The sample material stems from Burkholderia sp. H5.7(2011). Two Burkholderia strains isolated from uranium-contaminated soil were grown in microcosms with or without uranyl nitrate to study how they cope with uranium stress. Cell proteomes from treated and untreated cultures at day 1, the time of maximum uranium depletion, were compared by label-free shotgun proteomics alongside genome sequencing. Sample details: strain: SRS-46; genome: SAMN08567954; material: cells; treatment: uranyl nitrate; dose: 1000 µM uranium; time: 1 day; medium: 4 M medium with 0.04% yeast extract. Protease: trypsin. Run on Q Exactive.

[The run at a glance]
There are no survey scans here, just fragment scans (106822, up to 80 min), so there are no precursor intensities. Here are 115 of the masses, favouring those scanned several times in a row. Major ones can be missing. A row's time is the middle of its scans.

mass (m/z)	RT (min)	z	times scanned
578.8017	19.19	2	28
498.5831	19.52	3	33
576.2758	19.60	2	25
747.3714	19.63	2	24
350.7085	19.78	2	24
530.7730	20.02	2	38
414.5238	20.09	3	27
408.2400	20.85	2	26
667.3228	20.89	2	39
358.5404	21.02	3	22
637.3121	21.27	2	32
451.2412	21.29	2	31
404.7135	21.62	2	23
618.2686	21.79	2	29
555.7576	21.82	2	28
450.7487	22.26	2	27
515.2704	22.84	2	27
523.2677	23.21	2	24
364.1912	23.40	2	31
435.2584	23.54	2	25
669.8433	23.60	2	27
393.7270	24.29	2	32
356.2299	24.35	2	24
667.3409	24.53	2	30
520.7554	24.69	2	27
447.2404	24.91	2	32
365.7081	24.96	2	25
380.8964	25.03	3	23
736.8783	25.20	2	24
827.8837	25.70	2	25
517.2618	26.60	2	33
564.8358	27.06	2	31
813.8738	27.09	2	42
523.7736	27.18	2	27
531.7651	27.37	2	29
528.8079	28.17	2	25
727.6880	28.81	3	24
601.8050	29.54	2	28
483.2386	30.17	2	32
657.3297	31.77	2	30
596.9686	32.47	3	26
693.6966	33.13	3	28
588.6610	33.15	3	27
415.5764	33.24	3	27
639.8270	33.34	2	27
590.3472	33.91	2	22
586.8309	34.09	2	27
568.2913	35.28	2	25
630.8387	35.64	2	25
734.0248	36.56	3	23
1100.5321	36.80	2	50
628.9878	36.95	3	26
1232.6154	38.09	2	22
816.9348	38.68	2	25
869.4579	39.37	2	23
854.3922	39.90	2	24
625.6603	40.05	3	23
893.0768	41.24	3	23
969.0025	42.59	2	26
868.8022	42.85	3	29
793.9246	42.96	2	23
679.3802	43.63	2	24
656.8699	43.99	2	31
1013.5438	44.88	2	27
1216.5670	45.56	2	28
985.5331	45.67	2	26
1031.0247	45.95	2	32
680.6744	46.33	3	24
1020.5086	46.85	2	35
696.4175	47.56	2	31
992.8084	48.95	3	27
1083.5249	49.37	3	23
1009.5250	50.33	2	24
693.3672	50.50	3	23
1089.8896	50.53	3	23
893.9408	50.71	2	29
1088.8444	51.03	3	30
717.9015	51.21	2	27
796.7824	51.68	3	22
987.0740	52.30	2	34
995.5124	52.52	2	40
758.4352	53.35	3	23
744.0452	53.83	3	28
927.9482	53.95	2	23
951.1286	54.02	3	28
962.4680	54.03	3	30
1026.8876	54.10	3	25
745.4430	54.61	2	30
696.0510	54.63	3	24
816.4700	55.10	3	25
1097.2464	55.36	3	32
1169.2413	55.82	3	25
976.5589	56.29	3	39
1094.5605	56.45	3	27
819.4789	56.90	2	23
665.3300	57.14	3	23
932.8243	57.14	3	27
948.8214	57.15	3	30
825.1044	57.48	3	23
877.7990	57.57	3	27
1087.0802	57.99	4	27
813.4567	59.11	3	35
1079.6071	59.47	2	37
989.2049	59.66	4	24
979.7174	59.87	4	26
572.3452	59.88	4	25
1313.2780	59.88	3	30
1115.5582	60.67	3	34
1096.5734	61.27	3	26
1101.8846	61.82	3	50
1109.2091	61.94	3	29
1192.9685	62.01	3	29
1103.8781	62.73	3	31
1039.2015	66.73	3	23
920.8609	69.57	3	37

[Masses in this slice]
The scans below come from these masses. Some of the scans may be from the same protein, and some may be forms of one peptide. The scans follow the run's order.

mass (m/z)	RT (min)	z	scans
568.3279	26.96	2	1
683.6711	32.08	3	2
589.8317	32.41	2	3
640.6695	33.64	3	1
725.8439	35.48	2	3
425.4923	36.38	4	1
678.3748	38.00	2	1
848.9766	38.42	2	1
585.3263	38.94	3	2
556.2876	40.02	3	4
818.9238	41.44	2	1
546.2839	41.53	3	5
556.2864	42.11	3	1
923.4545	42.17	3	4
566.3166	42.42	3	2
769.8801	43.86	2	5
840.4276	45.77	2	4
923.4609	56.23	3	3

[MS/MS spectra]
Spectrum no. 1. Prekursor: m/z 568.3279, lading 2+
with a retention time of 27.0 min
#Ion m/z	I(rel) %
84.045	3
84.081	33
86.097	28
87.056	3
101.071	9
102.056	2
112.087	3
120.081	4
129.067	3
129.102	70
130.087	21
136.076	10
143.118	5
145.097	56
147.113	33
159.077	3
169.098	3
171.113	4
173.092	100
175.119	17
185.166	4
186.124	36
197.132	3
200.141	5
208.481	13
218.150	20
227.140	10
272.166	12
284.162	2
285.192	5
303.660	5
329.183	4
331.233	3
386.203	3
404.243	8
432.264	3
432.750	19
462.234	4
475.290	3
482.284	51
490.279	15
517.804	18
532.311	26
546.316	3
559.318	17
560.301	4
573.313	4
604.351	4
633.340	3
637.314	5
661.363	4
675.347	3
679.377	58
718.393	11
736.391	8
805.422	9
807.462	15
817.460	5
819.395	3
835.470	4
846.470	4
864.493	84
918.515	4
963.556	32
Likeliest peptide: TAVGKFGGSLAK - 99%
From: Acetyl-CoA C-acetyltransferase (DPR02_04500, A0AAQ0JLY2, Burkholderia cepacia)
Matched peaks:
| m/z | ion |
|---|---|
| 173.092 | b2 |
| 864.493 | y9 |
| 129.102 | y1-H2O |
| 679.377 | y7 |
| 145.097 | a2 |
| 482.284 | y10^2 |
| 186.124 | internal GK |
| 84.081 | imm. K-NH3 |
| 147.113 | y1 |
| 963.556 | y10 |
| 86.097 | imm. L/I |
| 532.311 | y6 |
| 130.087 | y1-NH3 |
| 218.150 | y2 |
| 432.750 | y9^2 |
| 517.804 | y11^2 |
| 559.318 | prec-H2O^2 |
| 807.462 | y8 |
| 718.393 | b8 |
| 805.422 | b9 |
| 404.243 | y8^2 |
| 285.192 | internal VGK |
| 143.118 | internal AV-CO |
| 200.141 | y2-H2O |
| 918.515 | b10 |
| 120.081 | imm. F |
| 329.183 | b4 |
| 604.351 | b6 |
| 171.113 | internal AV |
| 846.470 | y9-H2O |
| 661.363 | b7 |
| 432.264 | internal VGKF |
| 331.233 | y3 |
| 475.290 | y5 |

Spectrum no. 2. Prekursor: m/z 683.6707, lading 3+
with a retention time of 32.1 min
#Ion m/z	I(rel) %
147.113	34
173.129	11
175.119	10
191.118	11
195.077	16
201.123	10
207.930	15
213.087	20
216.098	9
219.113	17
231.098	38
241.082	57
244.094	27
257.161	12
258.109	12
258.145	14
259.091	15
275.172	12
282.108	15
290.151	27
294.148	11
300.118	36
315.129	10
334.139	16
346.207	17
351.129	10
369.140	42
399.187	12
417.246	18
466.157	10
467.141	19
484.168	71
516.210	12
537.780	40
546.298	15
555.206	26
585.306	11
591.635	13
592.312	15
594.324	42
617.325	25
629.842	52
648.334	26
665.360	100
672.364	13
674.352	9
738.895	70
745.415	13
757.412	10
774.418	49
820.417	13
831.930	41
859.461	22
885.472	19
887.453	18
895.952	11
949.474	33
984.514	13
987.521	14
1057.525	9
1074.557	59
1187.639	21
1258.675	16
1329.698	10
Likeliest peptide: EEQDAFAALSQNKAEAAQK - 99%
From: Acetyl-CoA C-acetyltransferase (DPR02_04500, A0AAQ0JLY2, Burkholderia cepacia)
Matched peaks:
| m/z | ion |
|---|---|
| 665.360 | y13^2 |
| 484.168 | b4-H2O |
| 738.895 | y14^2 |
| 1074.557 | y10 |
| 241.082 | b2-H2O |
| 629.842 | y12^2 |
| 774.418 | y15^2 |
| 369.140 | b3-H2O |
| 594.324 | y11^2 |
| 831.930 | y16^2 |
| 537.780 | y10^2 |
| 231.098 | a2 |
| 147.113 | y1 |
| 290.151 | internal AFA |
| 244.094 | internal QD |
| 555.206 | b5-H2O |
| 617.325 | y6 |
| 859.461 | y8 |
| 1187.639 | y11 |
| 417.246 | y4 |
| 346.207 | y3 |
| 219.113 | internal AF |
| 1258.675 | y12 |
| 334.139 | internal DAF |
| 259.091 | b2 |
| 258.145 | y2-NH3 |
| 987.521 | y9 |
| 745.415 | y7 |
| 258.109 | internal EQ |
| 275.172 | y2 |
| 257.161 | y2-H2O |
| 895.952 | y17^2 |
| 191.118 | internal AF-CO |
| 173.129 | internal LS-CO |
| 315.129 | internal QDA |
| 201.123 | internal LS |
| 1329.698 | y13 |
| 216.098 | internal SQ |
| 1057.525 | y10-NH3 |

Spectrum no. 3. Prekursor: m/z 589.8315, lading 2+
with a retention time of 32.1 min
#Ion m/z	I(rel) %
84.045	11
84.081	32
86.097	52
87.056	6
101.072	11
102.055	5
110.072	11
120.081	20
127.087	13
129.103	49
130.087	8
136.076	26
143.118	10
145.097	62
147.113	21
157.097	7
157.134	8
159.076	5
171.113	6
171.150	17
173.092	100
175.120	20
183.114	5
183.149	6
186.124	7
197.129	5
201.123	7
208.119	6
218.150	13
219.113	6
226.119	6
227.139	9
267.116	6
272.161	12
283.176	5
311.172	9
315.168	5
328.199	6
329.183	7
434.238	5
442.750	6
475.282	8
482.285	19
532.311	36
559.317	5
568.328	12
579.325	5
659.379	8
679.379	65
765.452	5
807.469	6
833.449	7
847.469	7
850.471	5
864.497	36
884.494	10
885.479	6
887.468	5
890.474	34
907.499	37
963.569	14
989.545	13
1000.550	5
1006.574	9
Compared with scan 1, this peptide measures about 43.01 Da heavier. The peaks in common include that scan's b2, b4, y1, y2, y5, y6 and y7. Shifted by that mass: that scan's y8 to 850.471, y9 to 907.499, y10 to 1006.574.
Likeliest peptide: TAVGK[Carbamyl]FGGSLAK - 90%
From: Acetyl-CoA C-acetyltransferase (DPR02_04500, A0AAQ0JLY2, Burkholderia cepacia)
Matched peaks:
| m/z | ion |
|---|---|
| 173.092 | b2 |
| 679.379 | y7 |
| 145.097 | a2 |
| 86.097 | imm. L/I |
| 129.103 | y1-H2O |
| 907.499 | y9 |
| 532.311 | y6 |
| 890.474 | y9-NH3 |
| 84.081 | imm. K-NH3 |
| 147.113 | y1 |
| 120.081 | imm. F |
| 989.545 | y10-NH3 |
| 218.150 | y2 |
| 272.161 | b3 |
| 143.118 | internal AV-CO |
| 311.172 | b4-H2O |
| 1006.574 | y10 |
| 475.282 | y5 |
| 130.087 | y1-NH3 |
| 157.097 | internal VG |
| 201.123 | y2-NH3 |
| 329.183 | b4 |
| 833.449 | y8-NH3 |
| 328.199 | internal VGK[Carbamyl] |
| 171.113 | internal AV |
| 850.471 | y8 |
| 315.168 | internal GGSL |

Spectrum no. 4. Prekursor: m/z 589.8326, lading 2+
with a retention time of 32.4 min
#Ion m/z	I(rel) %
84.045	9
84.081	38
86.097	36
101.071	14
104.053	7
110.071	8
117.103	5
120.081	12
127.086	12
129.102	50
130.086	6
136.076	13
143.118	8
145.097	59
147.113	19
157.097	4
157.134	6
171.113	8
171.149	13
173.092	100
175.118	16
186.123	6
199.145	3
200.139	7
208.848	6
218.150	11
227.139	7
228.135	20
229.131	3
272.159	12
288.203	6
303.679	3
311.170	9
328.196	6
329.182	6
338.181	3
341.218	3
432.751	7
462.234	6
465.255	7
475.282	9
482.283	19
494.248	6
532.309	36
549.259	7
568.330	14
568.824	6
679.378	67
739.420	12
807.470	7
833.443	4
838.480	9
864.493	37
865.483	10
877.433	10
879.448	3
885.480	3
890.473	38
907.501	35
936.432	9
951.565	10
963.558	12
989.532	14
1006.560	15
Same precursor as scan 3 and at about the same time. Shared peaks include scan 3's b3, b4, y1, y2, y6, y7, y9 and y10.
Likeliest peptide: TAVGK[Carbamyl]FGGSLAK - 90%
From: Acetyl-CoA C-acetyltransferase (DPR02_04500, A0AAQ0JLY2, Burkholderia cepacia)
Matched peaks:
| m/z | ion |
|---|---|
| 173.092 | b2 |
| 679.378 | y7 |
| 145.097 | a2 |
| 129.102 | y1-H2O |
| 890.473 | y9-NH3 |
| 84.081 | imm. K-NH3 |
| 86.097 | imm. L/I |
| 532.309 | y6 |
| 907.501 | y9 |
| 228.135 | internal AVG |
| 147.113 | y1 |
| 1006.560 | y10 |
| 989.532 | y10-NH3 |
| 272.159 | b3 |
| 120.081 | imm. F |
| 218.150 | y2 |
| 311.170 | b4-H2O |
| 143.118 | internal AV-CO |
| 171.113 | internal AV |
| 200.139 | y2-H2O |
| 130.086 | y1-NH3 |
| 328.196 | internal VGK[Carbamyl] |
| 329.182 | b4 |
| 833.443 | y8-NH3 |
| 157.097 | internal VG |
| 229.131 | internal GK[Carbamyl] |

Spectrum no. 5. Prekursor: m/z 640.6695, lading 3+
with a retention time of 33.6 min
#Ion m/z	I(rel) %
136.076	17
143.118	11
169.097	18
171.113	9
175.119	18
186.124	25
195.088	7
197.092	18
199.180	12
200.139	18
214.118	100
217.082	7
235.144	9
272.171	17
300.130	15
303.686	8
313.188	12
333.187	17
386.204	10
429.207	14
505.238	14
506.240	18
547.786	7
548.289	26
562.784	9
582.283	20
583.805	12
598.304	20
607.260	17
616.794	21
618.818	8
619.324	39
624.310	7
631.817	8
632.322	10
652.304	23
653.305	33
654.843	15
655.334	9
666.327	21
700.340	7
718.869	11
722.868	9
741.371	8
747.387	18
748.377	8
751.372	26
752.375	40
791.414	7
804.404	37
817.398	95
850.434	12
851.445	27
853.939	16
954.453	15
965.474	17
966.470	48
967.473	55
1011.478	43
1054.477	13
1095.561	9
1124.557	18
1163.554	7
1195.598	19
Likeliest peptide: VNVNGGAIAIGHPIGASGC[Carbamidomethyl]R - 99%
From: Acetyl-CoA C-acetyltransferase (DPR02_04500, A0AAQ0JLY2, Burkholderia cepacia)
Matched peaks:
| m/z | ion |
|---|---|
| 214.118 | b2 |
| 817.398 | y8 |
| 1011.478 | y10 |
| 804.404 | y17^2 |
| 186.124 | a2 |
| 598.304 | y12^2 |
| 1195.598 | y12 |
| 506.240 | y10^2 |
| 747.387 | y16^2 |
| 1124.557 | y11 |
| 175.119 | y1 |
| 197.092 | b2-NH3 |
| 607.260 | y6 |
| 853.939 | y18^2 |
| 300.130 | internal NGGA |
| 654.843 | y13^2 |
| 954.453 | y9 |
| 313.188 | b3 |
| 143.118 | internal IG-CO |
| 718.869 | y15^2 |
| 171.113 | internal IG |
| 562.784 | y11^2 |
| 195.088 | internal GH |

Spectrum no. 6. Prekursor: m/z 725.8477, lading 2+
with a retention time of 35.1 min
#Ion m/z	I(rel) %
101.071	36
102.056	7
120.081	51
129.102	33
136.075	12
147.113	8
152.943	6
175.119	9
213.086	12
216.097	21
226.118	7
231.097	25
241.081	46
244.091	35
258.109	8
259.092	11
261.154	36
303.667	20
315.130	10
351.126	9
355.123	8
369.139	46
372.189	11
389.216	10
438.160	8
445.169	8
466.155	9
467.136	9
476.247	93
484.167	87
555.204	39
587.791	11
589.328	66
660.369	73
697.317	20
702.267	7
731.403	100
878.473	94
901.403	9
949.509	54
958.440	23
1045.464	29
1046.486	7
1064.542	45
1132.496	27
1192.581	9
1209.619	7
Relative to scan 2, the neutral mass is about 598.31 Da lighter. The peaks in common include scan 2's b2 and y1. Shifted by that mass: that scan's y8 to 261.154 (y2 here), y9 to 389.216 (y3 here), y10 to 476.247 (y4 here), y11 to 589.328 (y5 here), y12 to 660.369 (y6 here).
Likeliest peptide: EEQDAFAALSQNK - 99%
From: Acetyl-CoA C-acetyltransferase (DPR02_04500, A0AAQ0JLY2, Burkholderia cepacia)
Matched peaks:
| m/z | ion |
|---|---|
| 731.403 | y7 |
| 878.473 | y8 |
| 476.247 | y4 |
| 484.167 | b4-H2O |
| 660.369 | y6 |
| 589.328 | y5 |
| 949.509 | y9 |
| 120.081 | imm. F |
| 241.081 | b2-H2O |
| 369.139 | b3-H2O |
| 1064.542 | y10 |
| 555.204 | b5-H2O |
| 261.154 | y2 |
| 101.071 | imm. Q |
| 244.091 | internal QD |
| 129.102 | y1-H2O |
| 1045.464 | b10-NH3 |
| 231.097 | a2 |
| 216.097 | internal SQ |
| 587.791 | y11-H2O^2 |
| 259.092 | b2 |
| 372.189 | y3-NH3 |
| 389.216 | y3 |
| 315.130 | internal QDA |
| 1192.581 | y11 |
| 147.113 | y1 |
| 258.109 | internal EQ |
| 702.267 | b6-H2O |
| 102.056 | a1 |

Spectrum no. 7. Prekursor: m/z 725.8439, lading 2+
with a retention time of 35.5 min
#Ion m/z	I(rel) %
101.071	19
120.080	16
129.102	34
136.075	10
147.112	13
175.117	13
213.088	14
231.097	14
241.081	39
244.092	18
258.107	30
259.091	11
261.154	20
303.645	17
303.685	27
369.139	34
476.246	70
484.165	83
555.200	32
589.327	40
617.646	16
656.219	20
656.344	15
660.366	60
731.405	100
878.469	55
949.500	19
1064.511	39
Same precursor as scan 6 and at about the same time. The peaks in common include scan 6's y1, y2, y4, y5, y6, y7, y8 and y9.
Likeliest peptide: EEQDAFAALSQNK - 99%
From: Acetyl-CoA C-acetyltransferase (DPR02_04500, A0AAQ0JLY2, Burkholderia cepacia)
Matched peaks:
| m/z | ion |
|---|---|
| 731.405 | y7 |
| 484.165 | b4-H2O |
| 476.246 | y4 |
| 660.366 | y6 |
| 878.469 | y8 |
| 589.327 | y5 |
| 241.081 | b2-H2O |
| 369.139 | b3-H2O |
| 129.102 | y1-H2O |
| 555.200 | b5-H2O |
| 258.107 | internal EQ |
| 261.154 | y2 |
| 949.500 | y9 |
| 101.071 | imm. Q |
| 244.092 | internal QD |
| 120.080 | imm. F |
| 231.097 | a2 |
| 147.112 | y1 |
| 259.091 | b2 |

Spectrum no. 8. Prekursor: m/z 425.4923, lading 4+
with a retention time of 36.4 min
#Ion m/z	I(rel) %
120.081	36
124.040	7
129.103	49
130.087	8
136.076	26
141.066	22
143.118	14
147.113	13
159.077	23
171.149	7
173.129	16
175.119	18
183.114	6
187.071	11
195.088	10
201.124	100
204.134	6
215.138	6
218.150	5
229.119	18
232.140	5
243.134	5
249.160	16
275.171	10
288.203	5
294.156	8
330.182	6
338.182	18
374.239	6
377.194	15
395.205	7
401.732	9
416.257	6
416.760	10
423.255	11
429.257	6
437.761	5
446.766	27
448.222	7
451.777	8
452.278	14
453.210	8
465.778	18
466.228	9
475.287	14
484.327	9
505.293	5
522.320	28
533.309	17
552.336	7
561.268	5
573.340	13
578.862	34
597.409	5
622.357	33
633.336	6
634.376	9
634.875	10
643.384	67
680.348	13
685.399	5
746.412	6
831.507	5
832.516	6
Likeliest peptide: HGVTAESLAGLKPAFAK picked at isotope +2 - 99%
From: a variant or close relative of Acetyl-CoA C-acetyltransferase (DPR02_04500, A0AAQ0JLY2, Burkholderia cepacia)
Matched peaks:
| m/z | ion |
|---|---|
| 201.124 | y2-NH3 |
| 129.103 | y1-H2O |
| 120.081 | imm. F |
| 533.309 | y5 |
| 377.194 | b4-H2O |
| 452.278 | y9^2 isotope |
| 147.113 | y1 |
| 195.088 | b2 |
| 416.760 | y8^2 isotope |
| 451.777 | y9^2 |
| 130.087 | y1-NH3 |
| 294.156 | b3 |
| 395.205 | b4 |
| 832.516 | y8 isotope |
| 183.114 | y3^2 |
| 416.257 | y8^2 |
| 218.150 | y2 |
| 831.507 | y8 |

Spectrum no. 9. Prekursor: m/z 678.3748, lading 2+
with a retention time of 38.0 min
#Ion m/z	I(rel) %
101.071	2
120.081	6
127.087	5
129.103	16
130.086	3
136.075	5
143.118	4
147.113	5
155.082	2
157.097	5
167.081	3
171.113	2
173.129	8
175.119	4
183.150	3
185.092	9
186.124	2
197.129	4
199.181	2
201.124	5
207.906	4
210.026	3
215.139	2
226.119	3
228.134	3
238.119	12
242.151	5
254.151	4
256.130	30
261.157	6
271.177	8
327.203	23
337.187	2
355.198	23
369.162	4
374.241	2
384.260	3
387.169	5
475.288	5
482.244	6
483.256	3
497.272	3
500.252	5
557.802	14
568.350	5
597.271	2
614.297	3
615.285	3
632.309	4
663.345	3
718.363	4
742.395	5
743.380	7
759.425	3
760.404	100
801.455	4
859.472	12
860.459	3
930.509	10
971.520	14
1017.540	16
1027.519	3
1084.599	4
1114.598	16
Likeliest peptide: AGLPSAVPGMTINK - 99%
From: a variant or close relative of Acetyl-CoA C-acetyltransferase (DPR02_04500, A0AAQ0JLY2, Burkholderia cepacia)
Matched peaks:
| m/z | ion |
|---|---|
| 760.404 | y7 |
| 256.130 | internal PSA |
| 355.198 | internal GLPS |
| 129.103 | y1-H2O |
| 1114.598 | y11 |
| 1017.540 | y10 |
| 557.802 | y11^2 |
| 238.119 | internal PSA-H2O |
| 859.472 | y8 |
| 930.509 | y9 |
| 185.092 | internal PS |
| 743.380 | y7-NH3 |
| 261.157 | y2 |
| 147.113 | y1 |
| 242.151 | b3 |
| 387.169 | internal PGMT |
| 127.087 | internal PG-CO |
| 475.288 | y4 |
| 742.395 | y7-H2O |
| 157.097 | internal PS-CO |
| 500.252 | internal PGMTI |
| 254.151 | internal VPG |
| 197.129 | internal VP |
| 143.118 | internal GL-CO |
| 130.086 | y1-NH3 |
| 228.134 | internal IN |
| 663.345 | y6 |
| 614.297 | internal PGMTIN |
| 167.081 | internal PS-H2O |
| 497.272 | b6 |
| 374.241 | y3 |
| 171.113 | internal GL |
| 155.082 | internal PG |
| 215.139 | internal TI |
| 101.071 | a2 |

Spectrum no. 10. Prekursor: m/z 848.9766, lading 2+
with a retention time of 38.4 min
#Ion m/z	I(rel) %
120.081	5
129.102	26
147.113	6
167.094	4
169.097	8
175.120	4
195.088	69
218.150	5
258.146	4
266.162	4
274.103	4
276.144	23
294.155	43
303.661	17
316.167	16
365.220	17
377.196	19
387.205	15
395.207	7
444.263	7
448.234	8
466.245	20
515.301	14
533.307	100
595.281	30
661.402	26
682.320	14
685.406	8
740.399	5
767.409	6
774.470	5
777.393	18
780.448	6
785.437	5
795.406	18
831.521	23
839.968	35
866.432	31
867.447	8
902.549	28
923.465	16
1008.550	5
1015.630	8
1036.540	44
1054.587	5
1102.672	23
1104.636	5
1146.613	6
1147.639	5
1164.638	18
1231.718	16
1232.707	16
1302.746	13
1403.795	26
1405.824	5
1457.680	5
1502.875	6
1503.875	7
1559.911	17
Likeliest peptide: HGVTAESLAGLKPAFAK - 99%
From: a variant or close relative of Acetyl-CoA C-acetyltransferase (DPR02_04500, A0AAQ0JLY2, Burkholderia cepacia)
Matched peaks:
| m/z | ion |
|---|---|
| 533.307 | y5 |
| 195.088 | b2 |
| 1036.540 | b11 |
| 294.155 | b3 |
| 839.968 | prec-H2O^2 |
| 866.432 | b9 |
| 595.281 | b6 |
| 902.549 | y9 |
| 129.102 | y1-H2O |
| 661.402 | y6 |
| 1403.795 | y14 |
| 831.521 | y8 |
| 1102.672 | y11 |
| 276.144 | b3-H2O |
| 466.245 | b5 |
| 377.196 | b4-H2O |
| 777.393 | b8-H2O |
| 1164.638 | b12 |
| 795.406 | b8 |
| 365.220 | y3 |
| 923.465 | b10 |
| 316.167 | internal PAF |
| 1231.718 | y12 |
| 387.205 | internal PAFA |
| 682.320 | b7 |
| 1302.746 | y13 |
| 169.097 | internal PA |
| 448.234 | b5-H2O |
| 1015.630 | y10 |
| 1503.875 | y15 isotope |
| 444.263 | internal KPAF |
| 395.207 | b4 |
| 767.409 | b16-NH3^2 |
| 1146.613 | b12-H2O |
| 1502.875 | y15 |
| 780.448 | y16^2 |
| 147.113 | y1 |
| 218.150 | y2 |
| 1008.550 | a11 |
| 120.081 | imm. F |
| 740.399 | b15^2 |
| 167.094 | a2 |
| 266.162 | a3 |
| 258.146 | internal GVT |

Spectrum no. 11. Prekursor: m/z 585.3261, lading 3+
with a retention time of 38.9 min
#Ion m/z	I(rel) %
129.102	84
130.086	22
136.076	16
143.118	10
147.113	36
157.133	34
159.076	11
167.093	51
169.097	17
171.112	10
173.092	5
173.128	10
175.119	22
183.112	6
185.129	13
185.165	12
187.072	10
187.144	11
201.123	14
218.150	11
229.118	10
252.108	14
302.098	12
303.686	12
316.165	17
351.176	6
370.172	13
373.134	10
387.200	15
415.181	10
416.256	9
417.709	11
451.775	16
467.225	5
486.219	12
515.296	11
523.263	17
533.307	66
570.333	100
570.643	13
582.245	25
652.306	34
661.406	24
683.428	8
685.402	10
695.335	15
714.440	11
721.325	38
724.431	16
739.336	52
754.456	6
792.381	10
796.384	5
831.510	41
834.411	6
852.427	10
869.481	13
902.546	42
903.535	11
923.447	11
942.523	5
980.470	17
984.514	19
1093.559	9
Relative to scan 10, the neutral mass is about 57.02 Da heavier. Shared peaks include that scan's y1, y2, y5, y6, y8 and y9. Moved by the same mass: scan 10's b2 to 252.108, b3 to 351.176, b5 to 523.263, b6 to 652.306, b7 to 739.336.
Likeliest peptide: H[Carbamidomethyl]GVTAESLAGLKPAFAK - 65%; alternatively [Carbamidomethyl]-HGVTAESLAGLKPAFAK - 10%
From: a variant or close relative of Acetyl-CoA C-acetyltransferase (DPR02_04500, A0AAQ0JLY2, Burkholderia cepacia), if the peptide is right
Matched peaks (best match):
| m/z | ion |
|---|---|
| 129.102 | y1-H2O |
| 533.307 | y5 |
| 739.336 | b7 |
| 167.093 | a1 |
| 902.546 | y9 |
| 831.510 | y8 |
| 721.325 | b7-H2O |
| 147.113 | y1 |
| 157.133 | internal LA-CO |
| 652.306 | b6 |
| 661.406 | y6 |
| 130.086 | y1-NH3 |
| 980.470 | b10 |
| 169.097 | internal PA |
| 316.165 | internal PAF |
| 523.263 | b5 |
| 451.775 | y9^2 |
| 387.200 | internal PAFA |
| 252.108 | b2 |
| 201.123 | y2-NH3 |
| 185.129 | internal LA |
| 370.172 | b7^2 |
| 218.150 | y2 |
| 923.447 | b9 |
| 417.709 | b8-H2O^2 |
| 852.427 | b8 |
| 171.112 | internal GL |
| 143.118 | internal GL-CO |
| 416.256 | y8^2 |
| 1093.559 | b11 |
| 183.112 | y3^2 |
| 351.176 | b3 |
| 834.411 | b8-H2O |
| 173.092 | internal TA |

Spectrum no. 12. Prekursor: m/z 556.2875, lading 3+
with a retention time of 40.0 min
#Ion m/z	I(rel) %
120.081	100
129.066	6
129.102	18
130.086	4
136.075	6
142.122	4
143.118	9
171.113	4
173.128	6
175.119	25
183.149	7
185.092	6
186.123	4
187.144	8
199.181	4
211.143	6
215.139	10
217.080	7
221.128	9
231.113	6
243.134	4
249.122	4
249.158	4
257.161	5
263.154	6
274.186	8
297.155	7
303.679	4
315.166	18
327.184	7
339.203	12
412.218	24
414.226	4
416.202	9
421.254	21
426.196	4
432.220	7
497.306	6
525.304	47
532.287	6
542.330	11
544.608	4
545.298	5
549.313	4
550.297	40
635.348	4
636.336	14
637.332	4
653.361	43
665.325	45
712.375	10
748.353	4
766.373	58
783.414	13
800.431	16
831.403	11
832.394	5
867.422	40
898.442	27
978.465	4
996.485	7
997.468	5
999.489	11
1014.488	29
Likeliest peptide: KGEPLQFTTDEFVR - 99%
From: a variant or close relative of Acetyl-CoA C-acetyltransferase (DPR02_04500, A0AAQ0JLY2, Burkholderia cepacia)
Matched peaks:
| m/z | ion |
|---|---|
| 120.081 | imm. F |
| 766.373 | y6 |
| 525.304 | b5 |
| 665.325 | y5 |
| 653.361 | b6 |
| 867.422 | y7 |
| 550.297 | y4 |
| 1014.488 | y8 |
| 175.119 | y1 |
| 412.218 | b4 |
| 421.254 | y3 |
| 315.166 | b3 |
| 800.431 | b7 |
| 636.336 | b6-NH3 |
| 339.203 | internal PLQ |
| 221.128 | internal FT-CO |
| 274.186 | y2 |
| 996.485 | y8-H2O |
| 183.149 | internal PL-CO |
| 297.155 | b3-H2O |
| 327.184 | b6^2 |
| 217.080 | internal TD |
| 532.287 | y4-H2O |
| 497.306 | a5 |
| 231.113 | internal FT-H2O |
| 211.143 | internal PL |
| 263.154 | b5^2 |
| 257.161 | y2-NH3 |
| 997.468 | y8-NH3 |
| 249.122 | internal FT |
| 635.348 | b6-H2O |
| 186.123 | b2 |

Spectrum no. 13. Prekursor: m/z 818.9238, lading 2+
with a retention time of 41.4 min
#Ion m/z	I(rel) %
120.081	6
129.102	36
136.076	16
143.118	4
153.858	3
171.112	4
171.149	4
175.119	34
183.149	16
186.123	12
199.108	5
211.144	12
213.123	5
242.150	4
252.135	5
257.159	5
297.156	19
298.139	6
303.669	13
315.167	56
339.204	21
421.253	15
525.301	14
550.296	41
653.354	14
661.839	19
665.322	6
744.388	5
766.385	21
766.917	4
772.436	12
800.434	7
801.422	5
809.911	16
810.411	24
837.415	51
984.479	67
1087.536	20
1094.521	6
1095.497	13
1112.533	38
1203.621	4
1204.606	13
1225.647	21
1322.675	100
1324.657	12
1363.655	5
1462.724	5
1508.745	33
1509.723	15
Likeliest peptide: KGEPLQFATDEFVR - 99%
From: Acetyl-CoA C-acetyltransferase (DPR02_04500, A0AAQ0JLY2, Burkholderia cepacia)
Matched peaks:
| m/z | ion |
|---|---|
| 1322.675 | y11 |
| 984.479 | y8 |
| 315.167 | b3 |
| 837.415 | y7 |
| 550.296 | y4 |
| 1112.533 | y9 |
| 175.119 | y1 |
| 1508.745 | y13 |
| 810.411 | prec-NH3^2 |
| 339.204 | internal PLQ |
| 766.385 | y6 |
| 1087.536 | b10 |
| 297.156 | b3-H2O |
| 661.839 | y11^2 |
| 183.149 | internal PL-CO |
| 809.911 | prec-H2O^2 |
| 421.253 | y3 |
| 525.301 | b5 |
| 653.354 | b6 |
| 1095.497 | y9-NH3 |
| 772.436 | a7 |
| 186.123 | b2 |
| 211.144 | internal PL |
| 800.434 | b7 |
| 298.139 | b3-NH3 |
| 665.322 | y5 |
| 1094.521 | y9-H2O |
| 120.081 | imm. F |
| 1363.655 | b12 |
| 1462.724 | b13 |
| 257.159 | y2-NH3 |
| 242.150 | internal LQ |

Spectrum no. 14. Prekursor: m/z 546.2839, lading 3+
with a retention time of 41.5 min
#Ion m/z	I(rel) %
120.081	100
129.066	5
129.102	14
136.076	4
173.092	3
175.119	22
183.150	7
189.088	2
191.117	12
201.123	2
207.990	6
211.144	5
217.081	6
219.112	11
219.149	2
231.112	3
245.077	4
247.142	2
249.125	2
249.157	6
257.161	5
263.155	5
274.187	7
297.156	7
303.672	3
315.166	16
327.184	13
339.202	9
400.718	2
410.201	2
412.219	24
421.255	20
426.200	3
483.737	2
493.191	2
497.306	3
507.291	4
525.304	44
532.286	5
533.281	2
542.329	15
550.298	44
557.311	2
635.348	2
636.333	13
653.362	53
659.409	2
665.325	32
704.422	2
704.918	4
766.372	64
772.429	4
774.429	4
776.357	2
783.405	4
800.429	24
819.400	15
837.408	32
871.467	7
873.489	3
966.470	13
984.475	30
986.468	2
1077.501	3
The same neutral mass as scan 13, at another charge and at about the same time. The peaks in common include that scan's b7, y1, y3, y4, y5, y6, y7 and y8.
Likeliest peptide: KGEPLQFATDEFVR - 99%
From: Acetyl-CoA C-acetyltransferase (DPR02_04500, A0AAQ0JLY2, Burkholderia cepacia)
Matched peaks:
| m/z | ion |
|---|---|
| 120.081 | imm. F |
| 766.372 | y6 |
| 653.362 | b6 |
| 525.304 | b5 |
| 550.298 | y4 |
| 665.325 | y5 |
| 837.408 | y7 |
| 984.475 | y8 |
| 800.429 | b7 |
| 412.219 | b4 |
| 175.119 | y1 |
| 421.255 | y3 |
| 315.166 | b3 |
| 819.400 | y7-H2O |
| 966.470 | y8-H2O |
| 327.184 | b6^2 |
| 636.333 | b6-NH3 |
| 191.117 | internal FA-CO |
| 219.112 | internal FA |
| 339.202 | internal PLQ |
| 871.467 | b8 |
| 183.150 | internal PL-CO |
| 297.156 | b3-H2O |
| 274.187 | y2 |
| 217.081 | internal TD |
| 263.155 | b5^2 |
| 532.286 | y4-H2O |
| 211.144 | internal PL |
| 257.161 | y2-NH3 |
| 772.429 | a7 |
| 783.405 | b7-NH3 |
| 507.291 | b5-H2O |
| 245.077 | internal DE |
| 497.306 | a5 |
| 173.092 | internal AT |
| 483.737 | y8-H2O^2 |
| 400.718 | b7^2 |
| 189.088 | internal TD-CO |
| 410.201 | y7-H2O^2 |
| 635.348 | b6-H2O |
| 247.142 | internal FV |
| 219.149 | internal FV-CO |
| 493.191 | internal TDEF |
| 557.311 | internal PLQFA |

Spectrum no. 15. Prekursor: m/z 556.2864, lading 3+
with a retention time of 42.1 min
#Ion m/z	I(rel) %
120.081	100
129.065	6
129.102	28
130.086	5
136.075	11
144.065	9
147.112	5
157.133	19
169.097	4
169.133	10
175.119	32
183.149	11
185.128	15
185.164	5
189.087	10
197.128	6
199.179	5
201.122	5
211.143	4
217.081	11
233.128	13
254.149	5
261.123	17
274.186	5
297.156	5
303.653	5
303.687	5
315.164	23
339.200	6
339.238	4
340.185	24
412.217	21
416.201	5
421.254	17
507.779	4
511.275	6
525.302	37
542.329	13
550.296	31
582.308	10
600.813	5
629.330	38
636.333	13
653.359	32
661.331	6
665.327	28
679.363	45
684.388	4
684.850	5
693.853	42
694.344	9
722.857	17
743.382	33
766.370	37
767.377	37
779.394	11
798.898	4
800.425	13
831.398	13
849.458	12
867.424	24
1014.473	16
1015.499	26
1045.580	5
The same precursor as scan 12, but 2 min later. Recurring here: scan 12's y1, y2, y3, y4, y5, y6, y7 and y8.
Likeliest peptide: KGEPLQFTTDEFVR - 99%
From: a variant or close relative of Acetyl-CoA C-acetyltransferase (DPR02_04500, A0AAQ0JLY2, Burkholderia cepacia)
Matched peaks:
| m/z | ion |
|---|---|
| 120.081 | imm. F |
| 766.370 | y6 |
| 525.302 | b5 |
| 653.359 | b6 |
| 175.119 | y1 |
| 550.296 | y4 |
| 665.327 | y5 |
| 867.424 | y7 |
| 340.185 | internal EPL |
| 315.164 | b3 |
| 412.217 | b4 |
| 421.254 | y3 |
| 1014.473 | y8 |
| 800.425 | b7 |
| 636.333 | b6-NH3 |
| 183.149 | internal PL-CO |
| 217.081 | internal TD |
| 189.087 | internal TD-CO |
| 339.200 | internal PLQ |
| 254.149 | b5-H2O^2 |
| 274.186 | y2 |
| 297.156 | b3-H2O |
| 211.143 | internal PL |
| 169.097 | b2-NH3 |

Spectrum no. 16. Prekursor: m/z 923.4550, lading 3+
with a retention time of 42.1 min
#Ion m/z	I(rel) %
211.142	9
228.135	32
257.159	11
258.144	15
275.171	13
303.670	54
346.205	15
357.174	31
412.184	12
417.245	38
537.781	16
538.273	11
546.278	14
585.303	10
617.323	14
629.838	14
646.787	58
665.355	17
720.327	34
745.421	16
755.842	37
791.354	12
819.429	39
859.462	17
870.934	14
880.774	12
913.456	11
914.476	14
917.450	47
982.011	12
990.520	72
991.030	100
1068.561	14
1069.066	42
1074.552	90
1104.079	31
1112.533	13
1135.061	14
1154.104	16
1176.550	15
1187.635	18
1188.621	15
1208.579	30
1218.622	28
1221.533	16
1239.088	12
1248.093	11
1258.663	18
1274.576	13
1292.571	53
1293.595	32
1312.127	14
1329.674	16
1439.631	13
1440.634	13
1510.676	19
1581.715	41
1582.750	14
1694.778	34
Compared with scan 2, this peptide measures about 719.35 Da heavier. Recurring here: that scan's y7, y8, y10, y10^2, y11, y12, y12^2 and y13^2.
Likeliest peptide: EYGITREEQDAFAALSQNKAEAAQK - 99%
From: Acetyl-CoA C-acetyltransferase (DPR02_04500, A0AAQ0JLY2, Burkholderia cepacia)
Matched peaks:
| m/z | ion |
|---|---|
| 1074.552 | y10 |
| 646.787 | b11^2 |
| 1292.571 | b11 |
| 917.450 | prec-H2O^3 |
| 1581.715 | b14 |
| 417.245 | y4 |
| 755.842 | b13^2 |
| 1694.778 | b15 |
| 720.327 | b12^2 |
| 1510.676 | b13 |
| 1187.635 | y11 |
| 1258.663 | y12 |
| 859.462 | y8 |
| 665.355 | y13^2 |
| 537.781 | y10^2 |
| 745.421 | y7 |
| 1221.533 | b10 |
| 346.205 | y3 |
| 258.144 | y2-NH3 |
| 1176.550 | b21^2 |
| 546.278 | y5 |
| 629.838 | y12^2 |
| 617.323 | y6 |
| 1274.576 | b11-H2O |
| 275.171 | y2 |
| 1440.634 | b12 isotope |
| 1439.631 | b12 |
| 791.354 | b14^2 |
| 1239.088 | b23-NH3^2 |
| 257.159 | y2-H2O |

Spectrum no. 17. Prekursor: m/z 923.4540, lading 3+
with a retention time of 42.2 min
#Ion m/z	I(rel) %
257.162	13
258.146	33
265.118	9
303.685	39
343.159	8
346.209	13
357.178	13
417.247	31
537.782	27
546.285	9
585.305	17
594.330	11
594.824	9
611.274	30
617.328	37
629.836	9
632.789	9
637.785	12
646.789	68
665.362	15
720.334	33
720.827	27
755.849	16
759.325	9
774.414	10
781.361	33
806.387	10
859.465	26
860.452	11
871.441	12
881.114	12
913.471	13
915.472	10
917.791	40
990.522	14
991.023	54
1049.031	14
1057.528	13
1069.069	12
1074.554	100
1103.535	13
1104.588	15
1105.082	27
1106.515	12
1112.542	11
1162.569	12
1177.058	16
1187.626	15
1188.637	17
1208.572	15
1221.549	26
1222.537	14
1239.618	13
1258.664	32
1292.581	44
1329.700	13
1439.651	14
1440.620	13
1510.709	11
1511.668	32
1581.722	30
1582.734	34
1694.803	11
The same precursor as scan 16 and at about the same time. The peaks in common include that scan's y6, y8, y10, y10^2, y11, y12, y12^2 and y13^2.
Likeliest peptide: EYGITREEQDAFAALSQNKAEAAQK - 99%
From: Acetyl-CoA C-acetyltransferase (DPR02_04500, A0AAQ0JLY2, Burkholderia cepacia)
Matched peaks:
| m/z | ion |
|---|---|
| 1074.554 | y10 |
| 646.789 | b11^2 |
| 1292.581 | b11 |
| 917.791 | prec-NH3^3 |
| 617.328 | y6 |
| 1582.734 | b14 isotope |
| 258.146 | y2-NH3 |
| 720.334 | b12^2 |
| 1258.664 | y12 |
| 417.247 | y4 |
| 611.274 | b10^2 |
| 1581.722 | b14 |
| 537.782 | y10^2 |
| 859.465 | y8 |
| 1221.549 | b10 |
| 1188.637 | y11 isotope |
| 755.849 | b13^2 |
| 1187.626 | y11 |
| 665.362 | y13^2 |
| 1439.651 | b12 |
| 346.209 | y3 |
| 1103.535 | b20-NH3^2 |
| 257.162 | y2-H2O |
| 1329.700 | y13 |
| 1057.528 | y10-NH3 |
| 637.785 | b11-H2O^2 |
| 1106.515 | b9 |
| 594.330 | y11^2 |
| 1694.803 | b15 |
| 1510.709 | b13 |
| 774.414 | y15^2 |
| 265.118 | a2 |
| 629.836 | y12^2 |
| 546.285 | y5 |

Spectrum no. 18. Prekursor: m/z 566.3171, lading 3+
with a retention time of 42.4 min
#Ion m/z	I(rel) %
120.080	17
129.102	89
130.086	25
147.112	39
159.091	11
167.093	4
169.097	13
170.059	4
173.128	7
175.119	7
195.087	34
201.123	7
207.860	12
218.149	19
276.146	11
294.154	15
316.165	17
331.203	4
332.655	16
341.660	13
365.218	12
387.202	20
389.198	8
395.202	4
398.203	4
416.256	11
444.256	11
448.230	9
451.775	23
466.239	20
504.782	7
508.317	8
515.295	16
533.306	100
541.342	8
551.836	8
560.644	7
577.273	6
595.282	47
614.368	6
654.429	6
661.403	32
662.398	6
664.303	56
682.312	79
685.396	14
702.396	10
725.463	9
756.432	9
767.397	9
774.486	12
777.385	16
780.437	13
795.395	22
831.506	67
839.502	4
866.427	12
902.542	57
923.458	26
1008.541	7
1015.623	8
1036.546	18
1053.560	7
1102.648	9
The same neutral mass as scan 10, in a different charge state, but 4 min later. Shared peaks include that scan's y3, y5, y6, y8, y9, y10, y11 and y16^2.
Likeliest peptide: HGVTAESLAGLKPAFAK - 99%
From: a variant or close relative of Acetyl-CoA C-acetyltransferase (DPR02_04500, A0AAQ0JLY2, Burkholderia cepacia)
Matched peaks:
| m/z | ion |
|---|---|
| 533.306 | y5 |
| 129.102 | y1-H2O |
| 682.312 | b7 |
| 831.506 | y8 |
| 902.542 | y9 |
| 664.303 | b7-H2O |
| 595.282 | b6 |
| 147.112 | y1 |
| 195.087 | b2 |
| 661.403 | y6 |
| 923.458 | b10 |
| 130.086 | y1-NH3 |
| 451.775 | y9^2 |
| 795.395 | b8 |
| 466.239 | b5 |
| 387.202 | internal PAFA |
| 218.149 | y2 |
| 1036.546 | b11 |
| 316.165 | internal PAF |
| 120.080 | imm. F |
| 777.385 | b8-H2O |
| 332.655 | b7-H2O^2 |
| 294.154 | b3 |
| 169.097 | internal PA |
| 341.660 | b7^2 |
| 780.437 | y16^2 |
| 365.218 | y3 |
| 866.427 | b9 |
| 774.486 | y7 |
| 416.256 | y8^2 |
| 444.256 | internal KPAF |
| 276.146 | b3-H2O |
| 702.396 | y14^2 |
| 448.230 | b5-H2O |
| 767.397 | b16-NH3^2 |
| 1102.648 | y11 |
| 1015.623 | y10 |
| 508.317 | y10^2 |
| 389.198 | b8-H2O^2 |
| 551.836 | y11^2 |
| 1008.541 | a11 |
| 201.123 | y2-NH3 |
| 560.644 | prec-NH3^3 |
| 577.273 | b6-H2O |
| 398.203 | b8^2 |
| 331.203 | y6^2 |
| 395.202 | b4 |
| 167.093 | a2 |

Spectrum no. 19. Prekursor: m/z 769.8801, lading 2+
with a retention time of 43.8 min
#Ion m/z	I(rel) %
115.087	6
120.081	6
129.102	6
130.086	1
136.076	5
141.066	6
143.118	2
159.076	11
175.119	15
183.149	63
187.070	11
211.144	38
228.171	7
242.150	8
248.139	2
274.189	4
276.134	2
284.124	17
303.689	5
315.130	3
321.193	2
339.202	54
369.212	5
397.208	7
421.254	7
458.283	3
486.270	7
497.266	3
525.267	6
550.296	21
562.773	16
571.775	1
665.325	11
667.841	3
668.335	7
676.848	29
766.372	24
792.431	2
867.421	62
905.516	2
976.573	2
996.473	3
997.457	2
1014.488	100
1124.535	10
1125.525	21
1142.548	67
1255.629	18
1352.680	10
Compared with scan 15, the neutral mass is about 128.09 Da lighter. The peaks in common include scan 15's y1, y2, y3, y4, y5, y6, y7 and y8. Shifted by that mass: scan 15's b3 to 187.070 (b2 here), b4 to 284.124 (b3 here), b5 to 397.208 (b4 here), b6 to 525.267 (b5 here).
Likeliest peptide: GEPLQFTTDEFVR - 99%
From: a variant or close relative of Acetyl-CoA C-acetyltransferase (DPR02_04500, A0AAQ0JLY2, Burkholderia cepacia)
Matched peaks:
| m/z | ion |
|---|---|
| 1014.488 | y8 |
| 1142.548 | y9 |
| 183.149 | internal PL-CO |
| 867.421 | y7 |
| 339.202 | internal PLQ |
| 211.144 | internal PL |
| 676.848 | y11^2 |
| 766.372 | y6 |
| 550.296 | y4 |
| 1125.525 | y9-NH3 |
| 1255.629 | y10 |
| 284.124 | b3 |
| 562.773 | y9-H2O^2 |
| 175.119 | y1 |
| 159.076 | a2 |
| 665.325 | y5 |
| 187.070 | b2 |
| 1124.535 | y9-H2O |
| 1352.680 | y11 |
| 242.150 | internal LQ |
| 486.270 | internal PLQF |
| 421.254 | y3 |
| 668.335 | y11-NH3^2 |
| 397.208 | b4 |
| 120.081 | imm. F |
| 525.267 | b5 |
| 369.212 | a4 |
| 274.189 | y2 |
| 667.841 | y11-H2O^2 |
| 996.473 | y8-H2O |
| 997.457 | y8-NH3 |
| 276.134 | internal QF |
| 248.139 | internal QF-CO |
| 571.775 | y9^2 |

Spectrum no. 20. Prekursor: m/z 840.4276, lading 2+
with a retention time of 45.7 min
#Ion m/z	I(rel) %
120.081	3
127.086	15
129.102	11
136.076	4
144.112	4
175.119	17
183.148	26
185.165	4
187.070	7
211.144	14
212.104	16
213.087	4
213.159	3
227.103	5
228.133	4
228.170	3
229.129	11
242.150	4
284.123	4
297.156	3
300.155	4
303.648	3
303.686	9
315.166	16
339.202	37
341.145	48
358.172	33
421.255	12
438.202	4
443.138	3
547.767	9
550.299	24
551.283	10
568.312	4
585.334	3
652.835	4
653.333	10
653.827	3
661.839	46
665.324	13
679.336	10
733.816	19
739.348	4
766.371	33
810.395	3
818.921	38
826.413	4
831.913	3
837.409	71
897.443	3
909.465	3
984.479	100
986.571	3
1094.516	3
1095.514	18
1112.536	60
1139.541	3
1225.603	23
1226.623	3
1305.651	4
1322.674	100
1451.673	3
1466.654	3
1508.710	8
Compared with scan 13, this peptide measures about 43.01 Da heavier. Recurring here: scan 13's y4, y5, y6, y7, y8, y9, y11 and y11^2. Shifted by that mass: that scan's b2 to 229.129, b3 to 358.172, b5 to 568.312.
Likeliest peptide: K[Carbamyl]GEPLQFATDEFVR - 85%
From: Acetyl-CoA C-acetyltransferase (DPR02_04500, A0AAQ0JLY2, Burkholderia cepacia)
Matched peaks:
| m/z | ion |
|---|---|
| 1322.674 | y11 |
| 984.479 | y8 |
| 837.409 | y7 |
| 1112.536 | y9 |
| 341.145 | b3-NH3 |
| 661.839 | y11^2 |
| 339.202 | internal PLQ |
| 358.172 | b3 |
| 766.371 | y6 |
| 183.148 | internal PL-CO |
| 550.299 | y4 |
| 1095.514 | y9-NH3 |
| 175.119 | y1 |
| 212.104 | b2-NH3 |
| 211.144 | internal PL |
| 665.324 | y5 |
| 421.255 | y3 |
| 229.129 | b2 |
| 679.336 | b6-NH3 |
| 653.333 | y11-NH3^2 |
| 551.283 | b5-NH3 |
| 547.767 | y9-H2O^2 |
| 187.070 | internal GE |
| 227.103 | internal EP |
| 242.150 | internal LQ |
| 568.312 | b5 |
| 652.835 | y11-H2O^2 |
| 438.202 | b4-NH3 |
| 284.123 | internal GEP |
| 826.413 | b7-NH3 |
| 144.112 | a1 |
| 1305.651 | y11-NH3 |
| 120.081 | imm. F |
| 831.913 | prec-NH3^2 |
| 1094.516 | y9-H2O |
| 897.443 | b8-NH3 |

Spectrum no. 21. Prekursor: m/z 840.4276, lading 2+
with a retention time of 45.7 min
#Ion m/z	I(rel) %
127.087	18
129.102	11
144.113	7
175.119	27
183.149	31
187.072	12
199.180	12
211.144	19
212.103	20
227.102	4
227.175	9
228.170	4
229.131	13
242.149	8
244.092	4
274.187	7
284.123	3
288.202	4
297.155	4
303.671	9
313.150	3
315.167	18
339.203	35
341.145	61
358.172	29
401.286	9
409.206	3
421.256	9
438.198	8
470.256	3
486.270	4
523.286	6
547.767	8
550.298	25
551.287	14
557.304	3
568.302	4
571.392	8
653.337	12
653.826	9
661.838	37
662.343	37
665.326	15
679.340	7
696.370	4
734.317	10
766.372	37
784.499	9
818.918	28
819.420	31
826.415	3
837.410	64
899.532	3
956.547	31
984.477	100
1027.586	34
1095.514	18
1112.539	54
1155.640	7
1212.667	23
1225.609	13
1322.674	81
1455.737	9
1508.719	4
The same precursor as scan 20 and at about the same time. The peaks in common include that scan's y4, y5, y6, y7, y8, y9, y11 and y11^2.
Likeliest peptide: K[Carbamyl]GEPLQFATDEFVR - 85%
From: Acetyl-CoA C-acetyltransferase (DPR02_04500, A0AAQ0JLY2, Burkholderia cepacia)
Matched peaks:
| m/z | ion |
|---|---|
| 984.477 | y8 |
| 1322.674 | y11 |
| 837.410 | y7 |
| 341.145 | b3-NH3 |
| 1112.539 | y9 |
| 766.372 | y6 |
| 662.343 | y11^2 isotope |
| 661.838 | y11^2 |
| 339.203 | internal PLQ |
| 183.149 | internal PL-CO |
| 358.172 | b3 |
| 175.119 | y1 |
| 550.298 | y4 |
| 212.103 | b2-NH3 |
| 211.144 | internal PL |
| 1095.514 | y9-NH3 |
| 665.326 | y5 |
| 551.287 | b5-NH3 |
| 1225.609 | y10 |
| 229.131 | b2 |
| 187.072 | internal GE |
| 421.256 | y3 |
| 547.767 | y9-H2O^2 |
| 242.149 | internal LQ |
| 438.198 | b4-NH3 |
| 144.113 | a1 |
| 274.187 | y2 |
| 679.340 | b6-NH3 |
| 227.102 | internal EP |
| 486.270 | internal PLQF |
| 568.302 | b5 |
| 696.370 | b6 |
| 557.304 | internal PLQFA |
| 826.415 | b7-NH3 |
| 284.123 | internal GEP |

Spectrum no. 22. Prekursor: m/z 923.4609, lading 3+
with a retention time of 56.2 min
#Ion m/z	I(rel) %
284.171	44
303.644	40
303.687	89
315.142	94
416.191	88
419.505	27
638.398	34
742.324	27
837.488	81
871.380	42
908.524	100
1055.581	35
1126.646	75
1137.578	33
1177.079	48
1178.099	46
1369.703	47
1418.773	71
Likeliest peptide: AGWTPGDLDLMEINEAFAAQALAVHK - 90%
From: Acetyl-CoA C-acetyltransferase (DPR02_04500, A0AAQ0JLY2, Burkholderia cepacia)
Matched peaks:
| m/z | ion |
|---|---|
| 908.524 | y9 |
| 315.142 | b3 |
| 416.191 | b4 |
| 837.488 | y8 |
| 1126.646 | y11 |
| 1177.079 | y22^2 |
| 1369.703 | y13 |
| 284.171 | y2 |
| 1055.581 | y10 |
| 638.398 | y6 |

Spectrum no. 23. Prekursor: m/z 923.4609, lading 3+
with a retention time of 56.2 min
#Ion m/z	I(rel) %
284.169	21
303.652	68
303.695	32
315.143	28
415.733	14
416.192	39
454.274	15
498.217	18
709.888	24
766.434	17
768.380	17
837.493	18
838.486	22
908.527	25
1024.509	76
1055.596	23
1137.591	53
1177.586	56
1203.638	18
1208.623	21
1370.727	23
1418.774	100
Same precursor as scan 22 and at about the same time. The peaks in common include that scan's b3, b4, y2, y8, y9 and y10.
Likeliest peptide: AGWTPGDLDLMEINEAFAAQALAVHK - 90%
From: Acetyl-CoA C-acetyltransferase (DPR02_04500, A0AAQ0JLY2, Burkholderia cepacia)
Matched peaks:
| m/z | ion |
|---|---|
| 416.192 | b4 |
| 315.143 | b3 |
| 908.527 | y9 |
| 1055.596 | y10 |
| 284.169 | y2 |
| 837.493 | y8 |
| 498.217 | internal PGDLD |
| 454.274 | y4 |

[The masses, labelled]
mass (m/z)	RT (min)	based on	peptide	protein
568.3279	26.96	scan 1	TAVGKFGGSLAK	Acetyl-CoA C-acetyltransferase (A0AAQ0JLY2)
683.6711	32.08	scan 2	EEQDAFAALSQNKAEAAQK	Acetyl-CoA C-acetyltransferase (A0AAQ0JLY2)
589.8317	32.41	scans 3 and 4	TAVGK[Carbamyl]FGGSLAK	Acetyl-CoA C-acetyltransferase (A0AAQ0JLY2)
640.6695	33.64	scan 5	VNVNGGAIAIGHPIGASGC[Carbamidomethyl]R	Acetyl-CoA C-acetyltransferase (A0AAQ0JLY2)
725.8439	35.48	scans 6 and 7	EEQDAFAALSQNK	Acetyl-CoA C-acetyltransferase (A0AAQ0JLY2)
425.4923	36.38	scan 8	HGVTAESLAGLKPAFAK picked at isotope +2	a variant or close relative of Acetyl-CoA C-acetyltransferase (A0AAQ0JLY2)
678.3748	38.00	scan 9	AGLPSAVPGMTINK	a variant or close relative of Acetyl-CoA C-acetyltransferase (A0AAQ0JLY2)
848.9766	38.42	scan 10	HGVTAESLAGLKPAFAK	a variant or close relative of Acetyl-CoA C-acetyltransferase (A0AAQ0JLY2)
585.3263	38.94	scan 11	H[Carbamidomethyl]GVTAESLAGLKPAFAK (uncertain)	a variant or close relative of Acetyl-CoA C-acetyltransferase (A0AAQ0JLY2), if the peptide is right
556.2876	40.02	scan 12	KGEPLQFTTDEFVR	a variant or close relative of Acetyl-CoA C-acetyltransferase (A0AAQ0JLY2)
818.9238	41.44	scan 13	KGEPLQFATDEFVR	Acetyl-CoA C-acetyltransferase (A0AAQ0JLY2)
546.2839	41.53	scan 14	KGEPLQFATDEFVR	Acetyl-CoA C-acetyltransferase (A0AAQ0JLY2)
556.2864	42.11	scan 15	KGEPLQFTTDEFVR	a variant or close relative of Acetyl-CoA C-acetyltransferase (A0AAQ0JLY2)
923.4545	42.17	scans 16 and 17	EYGITREEQDAFAALSQNKAEAAQK	Acetyl-CoA C-acetyltransferase (A0AAQ0JLY2)
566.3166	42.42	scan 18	HGVTAESLAGLKPAFAK	a variant or close relative of Acetyl-CoA C-acetyltransferase (A0AAQ0JLY2)
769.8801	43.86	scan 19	GEPLQFTTDEFVR	a variant or close relative of Acetyl-CoA C-acetyltransferase (A0AAQ0JLY2)
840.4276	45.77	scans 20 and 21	K[Carbamyl]GEPLQFATDEFVR	Acetyl-CoA C-acetyltransferase (A0AAQ0JLY2)
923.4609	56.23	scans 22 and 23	AGWTPGDLDLMEINEAFAAQALAVHK	Acetyl-CoA C-acetyltransferase (A0AAQ0JLY2)

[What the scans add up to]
- Scans 1, 2, 3, 4, 5, 6, 7, 8, 9, 10, 12, 13, 14, 15, 16, 17, 18, 19, 20, 21, 22 and 23: 11 peptides of Acetyl-CoA C-acetyltransferase (DPR02_04500, A0AAQ0JLY2, Burkholderia cepacia) or of its close relatives. Scan 11 may belong here too.